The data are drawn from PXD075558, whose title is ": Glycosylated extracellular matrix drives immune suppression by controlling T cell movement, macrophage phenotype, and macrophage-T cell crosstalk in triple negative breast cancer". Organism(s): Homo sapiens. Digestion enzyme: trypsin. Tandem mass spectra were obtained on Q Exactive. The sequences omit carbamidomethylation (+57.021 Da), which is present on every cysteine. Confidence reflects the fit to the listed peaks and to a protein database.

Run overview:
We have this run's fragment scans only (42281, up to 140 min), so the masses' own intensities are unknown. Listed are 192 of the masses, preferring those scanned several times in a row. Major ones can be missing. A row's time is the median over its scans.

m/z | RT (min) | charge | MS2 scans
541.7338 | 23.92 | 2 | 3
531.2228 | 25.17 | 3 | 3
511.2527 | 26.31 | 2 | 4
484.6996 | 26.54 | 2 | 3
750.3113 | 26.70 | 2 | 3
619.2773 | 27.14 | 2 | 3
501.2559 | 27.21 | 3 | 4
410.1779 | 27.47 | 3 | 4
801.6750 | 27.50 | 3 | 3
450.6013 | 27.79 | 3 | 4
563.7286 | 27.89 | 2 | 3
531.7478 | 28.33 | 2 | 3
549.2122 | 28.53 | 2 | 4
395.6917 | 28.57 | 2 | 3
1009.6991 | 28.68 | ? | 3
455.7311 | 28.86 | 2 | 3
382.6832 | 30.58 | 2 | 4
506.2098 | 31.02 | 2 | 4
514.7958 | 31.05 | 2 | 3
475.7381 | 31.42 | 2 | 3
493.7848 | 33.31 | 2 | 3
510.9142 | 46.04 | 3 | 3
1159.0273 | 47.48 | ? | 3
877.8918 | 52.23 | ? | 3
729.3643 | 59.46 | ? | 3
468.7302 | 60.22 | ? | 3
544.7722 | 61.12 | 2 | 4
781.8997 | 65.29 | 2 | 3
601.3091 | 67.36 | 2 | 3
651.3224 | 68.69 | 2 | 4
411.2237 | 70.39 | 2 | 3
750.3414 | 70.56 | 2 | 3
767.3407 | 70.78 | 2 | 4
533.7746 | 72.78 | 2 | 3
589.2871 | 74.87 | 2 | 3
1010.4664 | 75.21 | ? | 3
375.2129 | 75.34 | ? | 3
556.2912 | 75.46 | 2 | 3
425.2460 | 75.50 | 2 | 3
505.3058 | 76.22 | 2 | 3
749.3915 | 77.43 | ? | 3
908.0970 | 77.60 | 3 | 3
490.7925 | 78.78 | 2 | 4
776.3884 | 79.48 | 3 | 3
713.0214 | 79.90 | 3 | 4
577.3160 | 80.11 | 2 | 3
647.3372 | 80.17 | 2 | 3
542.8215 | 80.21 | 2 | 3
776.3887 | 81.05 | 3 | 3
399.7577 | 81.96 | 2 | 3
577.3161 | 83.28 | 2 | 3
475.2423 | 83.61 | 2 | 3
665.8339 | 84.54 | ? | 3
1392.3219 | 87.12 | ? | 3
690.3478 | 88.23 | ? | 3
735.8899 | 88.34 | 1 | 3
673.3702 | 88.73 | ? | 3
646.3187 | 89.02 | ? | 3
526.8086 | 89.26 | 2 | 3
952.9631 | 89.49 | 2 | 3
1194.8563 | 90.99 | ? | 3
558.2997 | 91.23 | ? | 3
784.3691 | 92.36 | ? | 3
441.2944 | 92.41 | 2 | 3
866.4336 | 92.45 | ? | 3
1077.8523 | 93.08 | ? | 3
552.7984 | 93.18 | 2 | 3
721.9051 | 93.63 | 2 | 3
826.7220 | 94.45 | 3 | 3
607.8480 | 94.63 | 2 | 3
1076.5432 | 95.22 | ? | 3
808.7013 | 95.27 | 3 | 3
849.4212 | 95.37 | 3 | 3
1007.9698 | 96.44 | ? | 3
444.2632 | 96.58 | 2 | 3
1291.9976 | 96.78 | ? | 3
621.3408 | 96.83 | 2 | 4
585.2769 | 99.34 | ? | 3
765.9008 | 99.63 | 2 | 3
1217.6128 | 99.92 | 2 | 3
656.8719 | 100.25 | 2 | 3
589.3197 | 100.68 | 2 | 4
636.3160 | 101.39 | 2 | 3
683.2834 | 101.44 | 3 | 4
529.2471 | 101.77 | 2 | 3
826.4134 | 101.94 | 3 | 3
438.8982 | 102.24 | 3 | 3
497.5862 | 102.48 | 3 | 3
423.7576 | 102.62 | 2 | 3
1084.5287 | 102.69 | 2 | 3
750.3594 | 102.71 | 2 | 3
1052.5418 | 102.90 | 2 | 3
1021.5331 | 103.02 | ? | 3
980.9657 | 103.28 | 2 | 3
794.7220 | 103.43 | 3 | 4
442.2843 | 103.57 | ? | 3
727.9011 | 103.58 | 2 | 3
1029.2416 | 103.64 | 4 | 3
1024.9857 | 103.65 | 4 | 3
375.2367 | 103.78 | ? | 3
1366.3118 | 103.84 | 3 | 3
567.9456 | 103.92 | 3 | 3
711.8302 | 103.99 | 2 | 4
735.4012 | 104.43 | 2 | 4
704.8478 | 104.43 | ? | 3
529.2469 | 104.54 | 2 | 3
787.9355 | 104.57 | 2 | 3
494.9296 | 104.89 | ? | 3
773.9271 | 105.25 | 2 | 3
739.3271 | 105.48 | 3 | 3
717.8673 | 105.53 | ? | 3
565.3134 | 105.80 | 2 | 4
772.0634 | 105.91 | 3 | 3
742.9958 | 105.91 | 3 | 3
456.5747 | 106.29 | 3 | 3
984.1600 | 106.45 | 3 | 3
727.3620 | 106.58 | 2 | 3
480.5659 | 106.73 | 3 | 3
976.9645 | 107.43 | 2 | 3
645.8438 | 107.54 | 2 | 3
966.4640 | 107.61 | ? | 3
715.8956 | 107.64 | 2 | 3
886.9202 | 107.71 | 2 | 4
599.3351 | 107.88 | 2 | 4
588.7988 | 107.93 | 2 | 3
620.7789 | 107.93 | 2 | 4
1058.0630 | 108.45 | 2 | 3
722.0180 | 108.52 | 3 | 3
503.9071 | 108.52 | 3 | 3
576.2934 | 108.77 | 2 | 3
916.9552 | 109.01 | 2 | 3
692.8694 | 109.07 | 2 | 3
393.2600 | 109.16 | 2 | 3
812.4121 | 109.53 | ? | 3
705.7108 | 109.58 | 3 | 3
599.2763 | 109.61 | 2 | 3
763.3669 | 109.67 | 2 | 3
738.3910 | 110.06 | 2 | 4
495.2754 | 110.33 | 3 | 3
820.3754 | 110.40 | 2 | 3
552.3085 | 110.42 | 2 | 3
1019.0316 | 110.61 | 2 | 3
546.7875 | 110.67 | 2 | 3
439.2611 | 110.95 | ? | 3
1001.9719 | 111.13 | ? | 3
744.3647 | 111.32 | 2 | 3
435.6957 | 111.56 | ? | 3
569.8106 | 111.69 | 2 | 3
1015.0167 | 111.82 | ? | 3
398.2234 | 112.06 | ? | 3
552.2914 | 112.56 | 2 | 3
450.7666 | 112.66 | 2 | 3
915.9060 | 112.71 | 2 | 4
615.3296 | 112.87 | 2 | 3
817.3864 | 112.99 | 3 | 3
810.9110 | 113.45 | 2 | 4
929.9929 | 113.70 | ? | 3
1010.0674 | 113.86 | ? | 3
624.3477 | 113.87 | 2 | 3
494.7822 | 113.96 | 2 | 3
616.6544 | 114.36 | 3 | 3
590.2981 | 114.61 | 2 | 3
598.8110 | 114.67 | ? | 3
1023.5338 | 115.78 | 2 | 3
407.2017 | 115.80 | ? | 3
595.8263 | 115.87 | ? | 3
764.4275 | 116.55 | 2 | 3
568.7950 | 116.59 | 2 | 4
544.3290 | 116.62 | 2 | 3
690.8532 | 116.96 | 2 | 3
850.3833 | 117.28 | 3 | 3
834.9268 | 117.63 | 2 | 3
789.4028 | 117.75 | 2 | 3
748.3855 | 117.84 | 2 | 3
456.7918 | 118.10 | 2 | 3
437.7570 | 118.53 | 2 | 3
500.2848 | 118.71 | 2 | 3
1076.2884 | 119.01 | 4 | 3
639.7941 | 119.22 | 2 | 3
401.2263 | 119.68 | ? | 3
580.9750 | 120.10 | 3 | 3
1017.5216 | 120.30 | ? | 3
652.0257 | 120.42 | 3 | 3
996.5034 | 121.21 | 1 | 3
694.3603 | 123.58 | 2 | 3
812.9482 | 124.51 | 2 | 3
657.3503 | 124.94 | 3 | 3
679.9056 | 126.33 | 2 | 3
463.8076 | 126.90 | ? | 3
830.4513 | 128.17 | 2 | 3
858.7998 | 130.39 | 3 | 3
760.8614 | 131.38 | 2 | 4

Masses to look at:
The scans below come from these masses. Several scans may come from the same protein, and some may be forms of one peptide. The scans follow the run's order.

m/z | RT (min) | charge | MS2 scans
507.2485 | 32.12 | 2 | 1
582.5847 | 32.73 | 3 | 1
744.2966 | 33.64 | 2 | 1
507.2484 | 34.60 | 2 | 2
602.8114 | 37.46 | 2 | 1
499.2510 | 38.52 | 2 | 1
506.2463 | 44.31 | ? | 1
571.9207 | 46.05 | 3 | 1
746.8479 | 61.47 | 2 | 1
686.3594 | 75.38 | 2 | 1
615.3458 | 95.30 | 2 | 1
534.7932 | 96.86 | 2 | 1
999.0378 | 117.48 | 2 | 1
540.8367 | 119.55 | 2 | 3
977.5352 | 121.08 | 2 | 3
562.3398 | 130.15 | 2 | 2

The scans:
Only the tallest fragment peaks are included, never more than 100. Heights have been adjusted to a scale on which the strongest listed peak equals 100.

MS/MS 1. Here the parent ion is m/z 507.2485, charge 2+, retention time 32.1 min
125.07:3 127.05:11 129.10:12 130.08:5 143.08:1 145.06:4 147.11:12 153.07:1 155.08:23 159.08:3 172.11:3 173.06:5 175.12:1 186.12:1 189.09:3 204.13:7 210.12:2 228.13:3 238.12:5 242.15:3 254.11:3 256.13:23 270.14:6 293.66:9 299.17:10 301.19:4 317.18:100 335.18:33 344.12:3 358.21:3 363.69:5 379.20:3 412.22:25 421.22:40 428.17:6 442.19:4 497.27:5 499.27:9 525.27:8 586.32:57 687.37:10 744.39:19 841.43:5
Interpreted peaks:
ion	m/z
y1-H2O	129.10
y1-NH3	130.08
a2	145.06
y1	147.11
int. PG	155.08
int. GT	159.08
b2	173.06
y2-H2O	186.12
y2	204.13
int. PGT-H2O	238.12
int. PGT	256.13
int. P[Oxidation]GV	270.14
y6²⁺	293.66
y3-H2O	299.17
y3	317.18
y7-H2O²⁺	335.18
y8-H2O²⁺	363.69
y9-H2O²⁺	412.22
y9²⁺	421.22
b5	428.17
int. PGTP[Oxidation]GV	525.27
y6	586.32
y7	687.37
y8	744.39
y9	841.43
Best hit: GDPGTP[Oxidation]GVP[Oxidation]GK, fair, 70%
Protein: Collagen alpha-1(IV) chain (COL4A1, P02462), if the peptide is right

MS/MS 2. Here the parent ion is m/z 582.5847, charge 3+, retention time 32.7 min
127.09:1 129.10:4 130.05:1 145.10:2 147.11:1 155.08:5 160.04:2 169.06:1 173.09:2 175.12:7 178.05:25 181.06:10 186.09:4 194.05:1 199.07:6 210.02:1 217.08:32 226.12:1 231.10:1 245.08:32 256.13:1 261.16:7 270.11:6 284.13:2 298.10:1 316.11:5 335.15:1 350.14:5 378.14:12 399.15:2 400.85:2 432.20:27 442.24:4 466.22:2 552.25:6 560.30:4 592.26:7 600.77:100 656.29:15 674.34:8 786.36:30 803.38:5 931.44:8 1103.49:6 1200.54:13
Interpreted peaks:
ion	m/z
int. PG-CO	127.09
int. AT-CO	145.10
int. PG	155.08
int. AT	173.09
y1	175.12
a2	217.08
int. TE	231.10
b2	245.08
int. PGD	270.11
int. EPG	284.13
b3-H2O	298.10
b3	316.11
y2	335.15
b4-H2O	399.15
y3	432.20
y7²⁺	466.22
y9²⁺	552.25
y4	560.30
y10-NH3²⁺	592.26
y10²⁺	600.77
y11-H2O²⁺	656.29
y5	674.34
y6-NH3	786.36
y6	803.38
y7	931.44
y9	1103.49
y10	1200.54
Best hit: DEATEPGDQENKPCR, firm, 99%
Protein: Huntingtin (HTT, P42858)

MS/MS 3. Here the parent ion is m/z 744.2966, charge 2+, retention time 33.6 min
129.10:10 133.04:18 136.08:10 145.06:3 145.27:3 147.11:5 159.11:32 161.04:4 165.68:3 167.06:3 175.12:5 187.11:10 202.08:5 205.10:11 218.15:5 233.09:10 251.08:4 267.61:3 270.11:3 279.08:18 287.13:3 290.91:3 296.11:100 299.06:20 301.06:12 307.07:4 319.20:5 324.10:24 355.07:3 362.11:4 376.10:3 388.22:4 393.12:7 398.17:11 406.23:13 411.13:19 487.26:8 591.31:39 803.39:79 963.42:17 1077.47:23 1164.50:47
Interpreted peaks:
ion	m/z
y1-H2O	129.10
a1	133.04
Imm-Y	136.08
y1	147.11
int. SN	202.08
y2	218.15
a2	296.11
y3	319.20
b2	324.10
int. SNC	362.11
y4-H2O	388.22
b3-H2O	393.12
int. PDGQ	398.17
y4	406.23
b3	411.13
y6	591.31
y8	803.39
y9	963.42
y10	1077.47
y11	1164.50
Best hit: CYSNCPDGQSTAK, firm, 99%
Protein: Intercellular adhesion molecule 1 (ICAM1, P05362)

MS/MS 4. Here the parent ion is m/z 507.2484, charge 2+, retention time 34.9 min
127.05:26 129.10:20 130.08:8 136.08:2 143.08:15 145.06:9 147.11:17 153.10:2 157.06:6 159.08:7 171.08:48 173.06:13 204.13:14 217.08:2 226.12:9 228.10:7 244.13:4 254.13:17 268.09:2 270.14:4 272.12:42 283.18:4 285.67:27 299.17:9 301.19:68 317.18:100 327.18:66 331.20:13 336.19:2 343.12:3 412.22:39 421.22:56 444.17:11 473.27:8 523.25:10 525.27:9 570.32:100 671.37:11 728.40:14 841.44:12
Interpreted peaks:
ion	m/z
y1-H2O	129.10
y1-NH3	130.08
int. P[Oxidation]G-CO	143.08
a2	145.06
y1	147.11
int. GT	159.08
int. P[Oxidation]G	171.08
b2	173.06
y2	204.13
b3-H2O	268.09
int. GVP[Oxidation]	270.14
int. P[Oxidation]GT	272.12
y6²⁺	285.67
y3-H2O	299.17
y3	317.18
y7-H2O²⁺	327.18
y7²⁺	336.19
b4	343.12
y9-H2O²⁺	412.22
y9²⁺	421.22
b5	444.17
y5	473.27
int. P[Oxidation]GTPGV	525.27
y6	570.32
y7	671.37
y8	728.40
y9	841.44
Best hit: GDP[Oxidation]GTPGVP[Oxidation]GK, fair, 70%
Protein: Collagen alpha-1(IV) chain (COL4A1, P02462), if the peptide is right

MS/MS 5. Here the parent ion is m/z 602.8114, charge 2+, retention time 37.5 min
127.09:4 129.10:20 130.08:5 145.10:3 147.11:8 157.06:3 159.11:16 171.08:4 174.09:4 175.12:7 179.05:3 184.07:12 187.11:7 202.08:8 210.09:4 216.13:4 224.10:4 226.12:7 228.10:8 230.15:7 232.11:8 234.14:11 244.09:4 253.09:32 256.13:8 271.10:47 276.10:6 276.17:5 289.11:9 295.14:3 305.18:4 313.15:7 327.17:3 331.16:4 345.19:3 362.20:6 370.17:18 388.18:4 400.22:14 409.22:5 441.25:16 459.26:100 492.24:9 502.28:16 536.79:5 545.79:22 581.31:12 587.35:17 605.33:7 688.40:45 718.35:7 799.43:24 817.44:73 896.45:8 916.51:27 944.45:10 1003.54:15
Interpreted peaks:
ion	m/z
y1-H2O	129.10
y1-NH3	130.08
y1	147.11
int. SV-CO	159.11
a2	174.09
b2-H2O	184.07
int. SV	187.11
b2	202.08
y2-H2O	216.13
int. PGA	226.12
int. TK	230.15
y2	234.14
b3-H2O	271.10
b3	289.11
y3	305.18
int. PGAS	313.15
y4	362.20
b4-H2O	370.17
b4	388.18
y8-H2O²⁺	400.22
y8²⁺	409.22
y5-H2O	441.25
y5	459.26
y10²⁺	502.28
y11-H2O²⁺	536.79
y11²⁺	545.79
y6	587.35
y7	688.40
y8-H2O	799.43
y8	817.44
y9	916.51
y10	1003.54
Best hit: [Carbamyl]-ASSVETKPGASK, good, 90%
Protein: Histone H1.1 (H1-1, Q02539)

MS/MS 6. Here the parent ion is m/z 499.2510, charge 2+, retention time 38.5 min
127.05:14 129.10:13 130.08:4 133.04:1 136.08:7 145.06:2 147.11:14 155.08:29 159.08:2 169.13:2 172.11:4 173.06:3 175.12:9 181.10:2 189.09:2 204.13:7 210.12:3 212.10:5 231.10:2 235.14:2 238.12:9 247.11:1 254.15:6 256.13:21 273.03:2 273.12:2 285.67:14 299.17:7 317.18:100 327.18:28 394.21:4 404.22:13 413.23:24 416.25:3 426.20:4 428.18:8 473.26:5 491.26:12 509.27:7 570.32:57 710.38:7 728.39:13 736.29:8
Interpreted peaks:
ion	m/z
y1-H2O	129.10
y1-NH3	130.08
a2	145.06
y1	147.11
int. PG	155.08
int. GT	159.08
b2	173.06
y2	204.13
int. PGT-H2O	238.12
int. PGV	254.15
int. PGT	256.13
y6²⁺	285.67
y3-H2O	299.17
y3	317.18
y7-H2O²⁺	327.18
y9-H2O²⁺	404.22
y9²⁺	413.23
y4	416.25
b5	428.18
int. PGTPGV	509.27
y6	570.32
y8-H2O	710.38
y8	728.39
Best hit: GDPGTPGVP[Oxidation]GK, good, 90%
Protein: Collagen alpha-1(IV) chain (COL4A1, P02462)

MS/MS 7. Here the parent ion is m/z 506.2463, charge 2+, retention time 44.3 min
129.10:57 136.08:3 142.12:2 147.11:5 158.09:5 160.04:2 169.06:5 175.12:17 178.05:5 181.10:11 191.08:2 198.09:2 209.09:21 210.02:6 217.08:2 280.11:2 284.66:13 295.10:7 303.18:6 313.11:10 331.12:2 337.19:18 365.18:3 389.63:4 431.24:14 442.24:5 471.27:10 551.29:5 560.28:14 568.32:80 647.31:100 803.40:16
Interpreted peaks:
ion	m/z
y1-NH3	158.09
y1	175.12
a2	181.10
b2-H2O	191.08
b2	209.09
int. SE	217.08
y2	303.18
a4	337.19
b4	365.18
y3	431.24
y4	560.28
y5	647.31
y7	803.40
Best hit: [Gln->pyro-Glu]-QPGVSEQQR, firm, 99%
Protein: Metastasis-associated protein MTA2 (MTA2, O94776)

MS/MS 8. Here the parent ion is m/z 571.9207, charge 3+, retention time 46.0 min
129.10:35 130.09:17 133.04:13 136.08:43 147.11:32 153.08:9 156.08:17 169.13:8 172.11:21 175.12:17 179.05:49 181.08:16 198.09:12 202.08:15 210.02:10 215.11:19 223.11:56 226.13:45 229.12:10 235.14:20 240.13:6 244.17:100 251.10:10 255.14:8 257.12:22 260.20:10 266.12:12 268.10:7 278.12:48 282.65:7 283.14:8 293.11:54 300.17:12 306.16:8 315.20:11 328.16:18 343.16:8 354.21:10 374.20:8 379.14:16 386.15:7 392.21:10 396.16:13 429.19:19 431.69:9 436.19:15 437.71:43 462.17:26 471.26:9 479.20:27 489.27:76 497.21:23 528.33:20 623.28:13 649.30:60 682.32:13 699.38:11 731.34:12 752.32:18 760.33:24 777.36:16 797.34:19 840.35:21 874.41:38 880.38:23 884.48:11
Interpreted peaks:
ion	m/z
y1-H2O	129.10
y1-NH3	130.09
Imm-C(cam)	133.04
y1	147.11
a1	153.08
b2	268.10
int. PSGT	343.16
y4-H2O	374.20
b3-NH3	379.14
int. PQC	386.15
y4	392.21
b3	396.16
y8-NH3²⁺	429.19
y8²⁺	437.71
y5-H2O	471.26
b4-H2O	479.20
y5	489.27
b4	497.21
y6	649.30
y7-NH3	760.33
y7	777.36
b7	840.35
y8	874.41
Best hit: [Carbamyl]-HSQTIDDPQCPSGTK, good, 85%
Protein: Collagen alpha-1(IV) chain (COL4A1, P02462)

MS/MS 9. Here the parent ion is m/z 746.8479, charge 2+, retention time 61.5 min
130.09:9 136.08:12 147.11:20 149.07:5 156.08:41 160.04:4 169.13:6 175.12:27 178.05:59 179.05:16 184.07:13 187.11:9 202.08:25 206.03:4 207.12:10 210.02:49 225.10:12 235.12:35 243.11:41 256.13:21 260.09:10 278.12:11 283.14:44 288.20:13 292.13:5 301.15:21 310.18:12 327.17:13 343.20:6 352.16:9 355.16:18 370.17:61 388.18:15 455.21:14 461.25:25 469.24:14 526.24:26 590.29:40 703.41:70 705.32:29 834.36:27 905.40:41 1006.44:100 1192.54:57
Interpreted peaks:
ion	m/z
y1	175.12
b2-H2O	184.07
int. SV	187.11
b2	202.08
b3-H2O	283.14
b3	301.15
b4-H2O	370.17
b4	388.18
y4	461.25
b5-H2O	469.24
y5	590.29
y6	705.32
y7	834.36
y8	905.40
y9	1006.44
y11	1192.54
Best hit: [Carbamyl]-ASVSVTAEDEGTQR, good, 85%
Protein: Intercellular adhesion molecule 1 (ICAM1, P05362)

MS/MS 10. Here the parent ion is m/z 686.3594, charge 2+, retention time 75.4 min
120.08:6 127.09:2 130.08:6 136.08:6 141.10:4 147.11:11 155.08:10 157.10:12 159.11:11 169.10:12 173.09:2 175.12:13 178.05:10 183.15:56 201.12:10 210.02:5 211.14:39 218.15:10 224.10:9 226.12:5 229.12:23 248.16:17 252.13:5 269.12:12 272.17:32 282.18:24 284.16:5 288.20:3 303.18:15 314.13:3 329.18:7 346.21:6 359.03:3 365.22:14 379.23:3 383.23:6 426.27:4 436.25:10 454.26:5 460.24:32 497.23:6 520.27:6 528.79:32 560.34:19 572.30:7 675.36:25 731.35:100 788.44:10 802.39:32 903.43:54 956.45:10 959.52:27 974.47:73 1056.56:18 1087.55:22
Interpreted peaks:
ion	m/z
y1-NH3	130.08
y1	147.11
a2	201.12
y2	218.15
b2	229.12
int. PGN	269.12
y3-NH3	329.18
y3	346.21
int. PGNLD	497.23
y10-NH3²⁺	520.27
y10²⁺	528.79
y5	560.34
y11²⁺	572.30
y6	675.36
y7	788.44
y9	959.52
y10	1056.56
Best hit: LDSPGNLDTLQAK, firm, 99%
Protein: Paired mesoderm homeobox protein 1 (PRRX1, P54821)

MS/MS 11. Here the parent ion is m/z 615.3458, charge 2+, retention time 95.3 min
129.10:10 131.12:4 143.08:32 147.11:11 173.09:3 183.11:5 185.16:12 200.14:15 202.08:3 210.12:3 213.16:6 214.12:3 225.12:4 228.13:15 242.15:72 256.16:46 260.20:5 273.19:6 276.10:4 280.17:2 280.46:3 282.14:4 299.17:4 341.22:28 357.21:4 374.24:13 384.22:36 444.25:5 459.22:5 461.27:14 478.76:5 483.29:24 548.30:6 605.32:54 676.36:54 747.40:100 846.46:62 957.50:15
Interpreted peaks:
ion	m/z
y1-H2O	129.10
b1	143.08
y1	147.11
int. QV-CO	200.14
int. SN	202.08
int. QV	228.13
int. IQ	242.15
b2	256.16
y2	260.20
int. QVA	299.17
int. IQV	341.22
y3-NH3	357.21
y3	374.24
b3	384.22
y4-NH3	444.25
y4	461.27
y10-H2O²⁺	478.76
b4	483.29
y5	548.30
y6	605.32
y7	676.36
y8	747.40
y9	846.46
y10-NH3	957.50
Best hit: [Carbamyl]-VIQVAAGSSNLK, good, 90%
Protein: Aldehyde dehydrogenase, mitochondrial (ALDH2, P05091)

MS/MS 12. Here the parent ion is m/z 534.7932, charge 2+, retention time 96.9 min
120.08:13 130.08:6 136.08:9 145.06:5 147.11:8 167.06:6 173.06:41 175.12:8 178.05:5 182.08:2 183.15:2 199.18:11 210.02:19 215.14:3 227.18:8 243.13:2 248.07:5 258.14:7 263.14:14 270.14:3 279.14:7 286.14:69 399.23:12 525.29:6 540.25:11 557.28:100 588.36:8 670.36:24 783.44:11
Interpreted peaks:
ion	m/z
a1	145.06
b1	173.06
y1	175.12
int. LL-CO	199.18
int. LL	227.18
a2	258.14
y5²⁺	279.14
b2	286.14
b3	399.23
y5-NH3	540.25
y5	557.28
y6	670.36
y7	783.44
Best hit: [Carbamyl]-ELLLPGNNR, good, 90%
Protein: Intercellular adhesion molecule 1 (ICAM1, P05362)

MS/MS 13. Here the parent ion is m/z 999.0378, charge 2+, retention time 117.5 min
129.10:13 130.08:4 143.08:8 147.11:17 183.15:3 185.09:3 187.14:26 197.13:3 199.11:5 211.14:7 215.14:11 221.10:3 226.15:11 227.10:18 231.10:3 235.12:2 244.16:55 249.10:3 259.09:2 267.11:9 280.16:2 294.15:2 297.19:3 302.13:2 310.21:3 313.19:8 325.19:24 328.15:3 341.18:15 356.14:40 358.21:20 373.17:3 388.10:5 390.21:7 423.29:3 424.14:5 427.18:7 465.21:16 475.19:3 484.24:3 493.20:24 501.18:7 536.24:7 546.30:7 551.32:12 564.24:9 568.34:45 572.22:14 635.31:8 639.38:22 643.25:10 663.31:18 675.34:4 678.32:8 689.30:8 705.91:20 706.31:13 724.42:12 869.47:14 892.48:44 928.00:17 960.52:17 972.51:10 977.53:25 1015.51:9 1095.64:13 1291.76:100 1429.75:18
Interpreted peaks:
ion	m/z
y1-H2O	129.10
y1-NH3	130.08
b1	143.08
y1	147.11
int. PL-CO	183.15
int. LT-CO	187.14
int. PV	197.13
int. PE-CO	199.11
int. PL	211.14
int. LT	215.14
y2-H2O	226.15
int. PE	227.10
int. TE	231.10
int. HP	235.12
y2	244.16
int. EH-H2O	249.10
int. EE	259.09
int. EH	267.11
int. TEA	302.13
int. PVL	310.21
int. PLN	325.19
y3-NH3	341.18
int. PEE	356.14
y3	358.21
int. PVLL	423.29
int. APEE	427.18
int. PEEH	493.20
y5-NH3	551.32
y5	568.34
y6	639.38
a6	678.32
y13-H2O²⁺	705.91
b6	706.31
y8	869.47
y16²⁺	892.48
y17²⁺	928.00
b9	1015.51
y10	1095.64
y12	1291.76
Best hit: [Carbamyl]-VAPEEHPVLLTEAPLNPK, good, 90%
Protein: Actin, cytoplasmic 2 (ACTG1, P63261) (or a close relative)

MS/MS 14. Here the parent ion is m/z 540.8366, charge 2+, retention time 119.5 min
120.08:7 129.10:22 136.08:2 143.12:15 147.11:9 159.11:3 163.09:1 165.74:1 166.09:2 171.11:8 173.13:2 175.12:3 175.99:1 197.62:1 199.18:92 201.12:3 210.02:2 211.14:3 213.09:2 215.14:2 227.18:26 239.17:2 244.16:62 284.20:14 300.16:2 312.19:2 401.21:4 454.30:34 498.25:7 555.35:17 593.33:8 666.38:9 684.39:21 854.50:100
Interpreted peaks:
ion	m/z
y1-H2O	129.10
int. LG-CO	143.12
y1	147.11
int. LG	171.11
a2	199.18
int. PL	211.14
b2	227.18
y2	244.16
b3	284.20
int. GIE	300.16
int. TPL	312.19
int. GIET	401.21
y4	454.30
y5	555.35
y6-H2O	666.38
y6	684.39
y8	854.50
Best hit: LLGIETPLPK, firm, 99%
Protein: Intercellular adhesion molecule 1 (ICAM1, P05362)

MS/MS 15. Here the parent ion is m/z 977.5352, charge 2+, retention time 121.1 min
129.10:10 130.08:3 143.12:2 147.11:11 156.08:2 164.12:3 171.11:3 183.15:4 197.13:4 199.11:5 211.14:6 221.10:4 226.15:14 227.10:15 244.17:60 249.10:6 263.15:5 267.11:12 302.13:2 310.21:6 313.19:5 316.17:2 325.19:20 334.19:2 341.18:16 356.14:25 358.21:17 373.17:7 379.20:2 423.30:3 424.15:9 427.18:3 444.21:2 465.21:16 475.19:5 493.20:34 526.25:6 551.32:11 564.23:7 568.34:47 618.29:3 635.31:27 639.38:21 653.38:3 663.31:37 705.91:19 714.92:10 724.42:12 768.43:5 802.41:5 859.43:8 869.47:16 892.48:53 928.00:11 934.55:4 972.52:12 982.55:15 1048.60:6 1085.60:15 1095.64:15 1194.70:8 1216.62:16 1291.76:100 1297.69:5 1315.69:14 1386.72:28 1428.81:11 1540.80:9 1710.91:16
Against scan 13, the neutral mass is about 43.01 Da lighter. Recurring here: scan 13's y3, y5, y6, y8, y10, y12, y16²⁺ and y17²⁺. Shifted by that mass: scan 13's b6 to 663.31, b9 to 972.52.
Interpreted peaks:
ion	m/z
y1-H2O	129.10
y1-NH3	130.08
a2	143.12
y1	147.11
b2	171.11
int. PL-CO	183.15
int. PV	197.13
int. PE-CO	199.11
int. PL	211.14
y2-H2O	226.15
int. PE	227.10
y2	244.17
int. EH-H2O	249.10
int. EH	267.11
int. TEA	302.13
int. PVL	310.21
int. PLN	325.19
int. HPV	334.19
y3-NH3	341.18
int. PEE	356.14
y3	358.21
b4-H2O	379.20
int. PVLL	423.30
int. APEE	427.18
int. PEEH	493.20
b5	526.25
y5-NH3	551.32
y5	568.34
a6	635.31
y6	639.38
int. PVLLTE	653.38
b6	663.31
y13-H2O²⁺	705.91
y13²⁺	714.92
y7	768.43
b8	859.43
y8	869.47
y16²⁺	892.48
y17²⁺	928.00
b9	972.52
y9	982.55
b10	1085.60
y10	1095.64
y11	1194.70
y12	1291.76
b12-H2O	1297.69
b12	1315.69
b13	1386.72
y13	1428.81
b16	1710.91
Best hit: VAPEEHPVLLTEAPLNPK, firm, 99%
Protein: Actin, cytoplasmic 2 (ACTG1, P63261) (or a close relative)

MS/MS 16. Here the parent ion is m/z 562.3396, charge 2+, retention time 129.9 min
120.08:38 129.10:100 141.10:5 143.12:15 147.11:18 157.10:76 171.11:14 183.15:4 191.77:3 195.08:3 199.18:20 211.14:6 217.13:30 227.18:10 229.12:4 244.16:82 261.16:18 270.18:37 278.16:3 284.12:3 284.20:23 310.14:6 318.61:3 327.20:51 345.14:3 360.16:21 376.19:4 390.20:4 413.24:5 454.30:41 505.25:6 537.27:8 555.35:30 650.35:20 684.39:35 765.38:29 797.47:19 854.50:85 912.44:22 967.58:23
Compared with scan 14, this peptide measures about 43.01 Da heavier. Recurring here: that scan's y1, y2, y4, y5, y6 and y8. Moved by the same mass: scan 14's b2 to 270.18, b3 to 327.20.
Interpreted peaks:
ion	m/z
a1	129.10
int. LG-CO	143.12
y1	147.11
b1	157.10
int. LG	171.11
int. PL-CO	183.15
int. PL	211.14
y2	244.16
b2	270.18
int. LGI	284.20
b3	327.20
int. LGIE	413.24
y4	454.30
y5	555.35
y6	684.39
y7	797.47
y8	854.50
y9	967.58
Best hit: [Carbamyl]-LLGIETPLPK, good, 85%
Protein: Intercellular adhesion molecule 1 (ICAM1, P05362)

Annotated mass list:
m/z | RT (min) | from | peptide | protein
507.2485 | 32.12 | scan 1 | GDPGTP[Oxidation]GVP[Oxidation]GK (uncertain) | COL4A1, if the peptide is right
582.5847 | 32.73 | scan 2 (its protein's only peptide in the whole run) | DEATEPGDQENKPCR | HTT (rests on one peptide)
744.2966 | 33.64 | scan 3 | CYSNCPDGQSTAK | ICAM1
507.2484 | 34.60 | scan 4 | GDP[Oxidation]GTPGVP[Oxidation]GK (uncertain) | COL4A1, if the peptide is right
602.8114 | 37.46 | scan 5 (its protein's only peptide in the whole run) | [Carbamyl]-ASSVETKPGASK | H1-1 (rests on one peptide)
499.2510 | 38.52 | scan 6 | GDPGTPGVP[Oxidation]GK | COL4A1
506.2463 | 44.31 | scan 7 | [Gln->pyro-Glu]-QPGVSEQQR | MTA2
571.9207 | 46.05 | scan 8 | [Carbamyl]-HSQTIDDPQCPSGTK | COL4A1
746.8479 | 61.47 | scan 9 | [Carbamyl]-ASVSVTAEDEGTQR | ICAM1
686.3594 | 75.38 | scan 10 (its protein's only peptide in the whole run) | LDSPGNLDTLQAK | PRRX1 (rests on one peptide)
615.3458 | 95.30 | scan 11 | [Carbamyl]-VIQVAAGSSNLK | ALDH2
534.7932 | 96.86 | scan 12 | [Carbamyl]-ELLLPGNNR | ICAM1
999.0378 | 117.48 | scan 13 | [Carbamyl]-VAPEEHPVLLTEAPLNPK | ACTG1 (or a close relative)
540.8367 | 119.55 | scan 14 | LLGIETPLPK | ICAM1
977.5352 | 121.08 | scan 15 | VAPEEHPVLLTEAPLNPK | ACTG1 (or a close relative)
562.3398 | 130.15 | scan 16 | [Carbamyl]-LLGIETPLPK | ICAM1

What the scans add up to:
- Scans 3, 9, 12, 14 and 16: 4 peptides of Intercellular adhesion molecule 1 (ICAM1, P05362). These scans cover residues 57-66, 68-76, 92-104 and 274-287 of its 532 residues.
- Scans 6 and 8: 2 peptides of Collagen alpha-1(IV) chain (COL4A1, P02462). These scans cover residues 969-979 and 1451-1465 of its 1669 residues. Scans 1 and 4 may belong here too.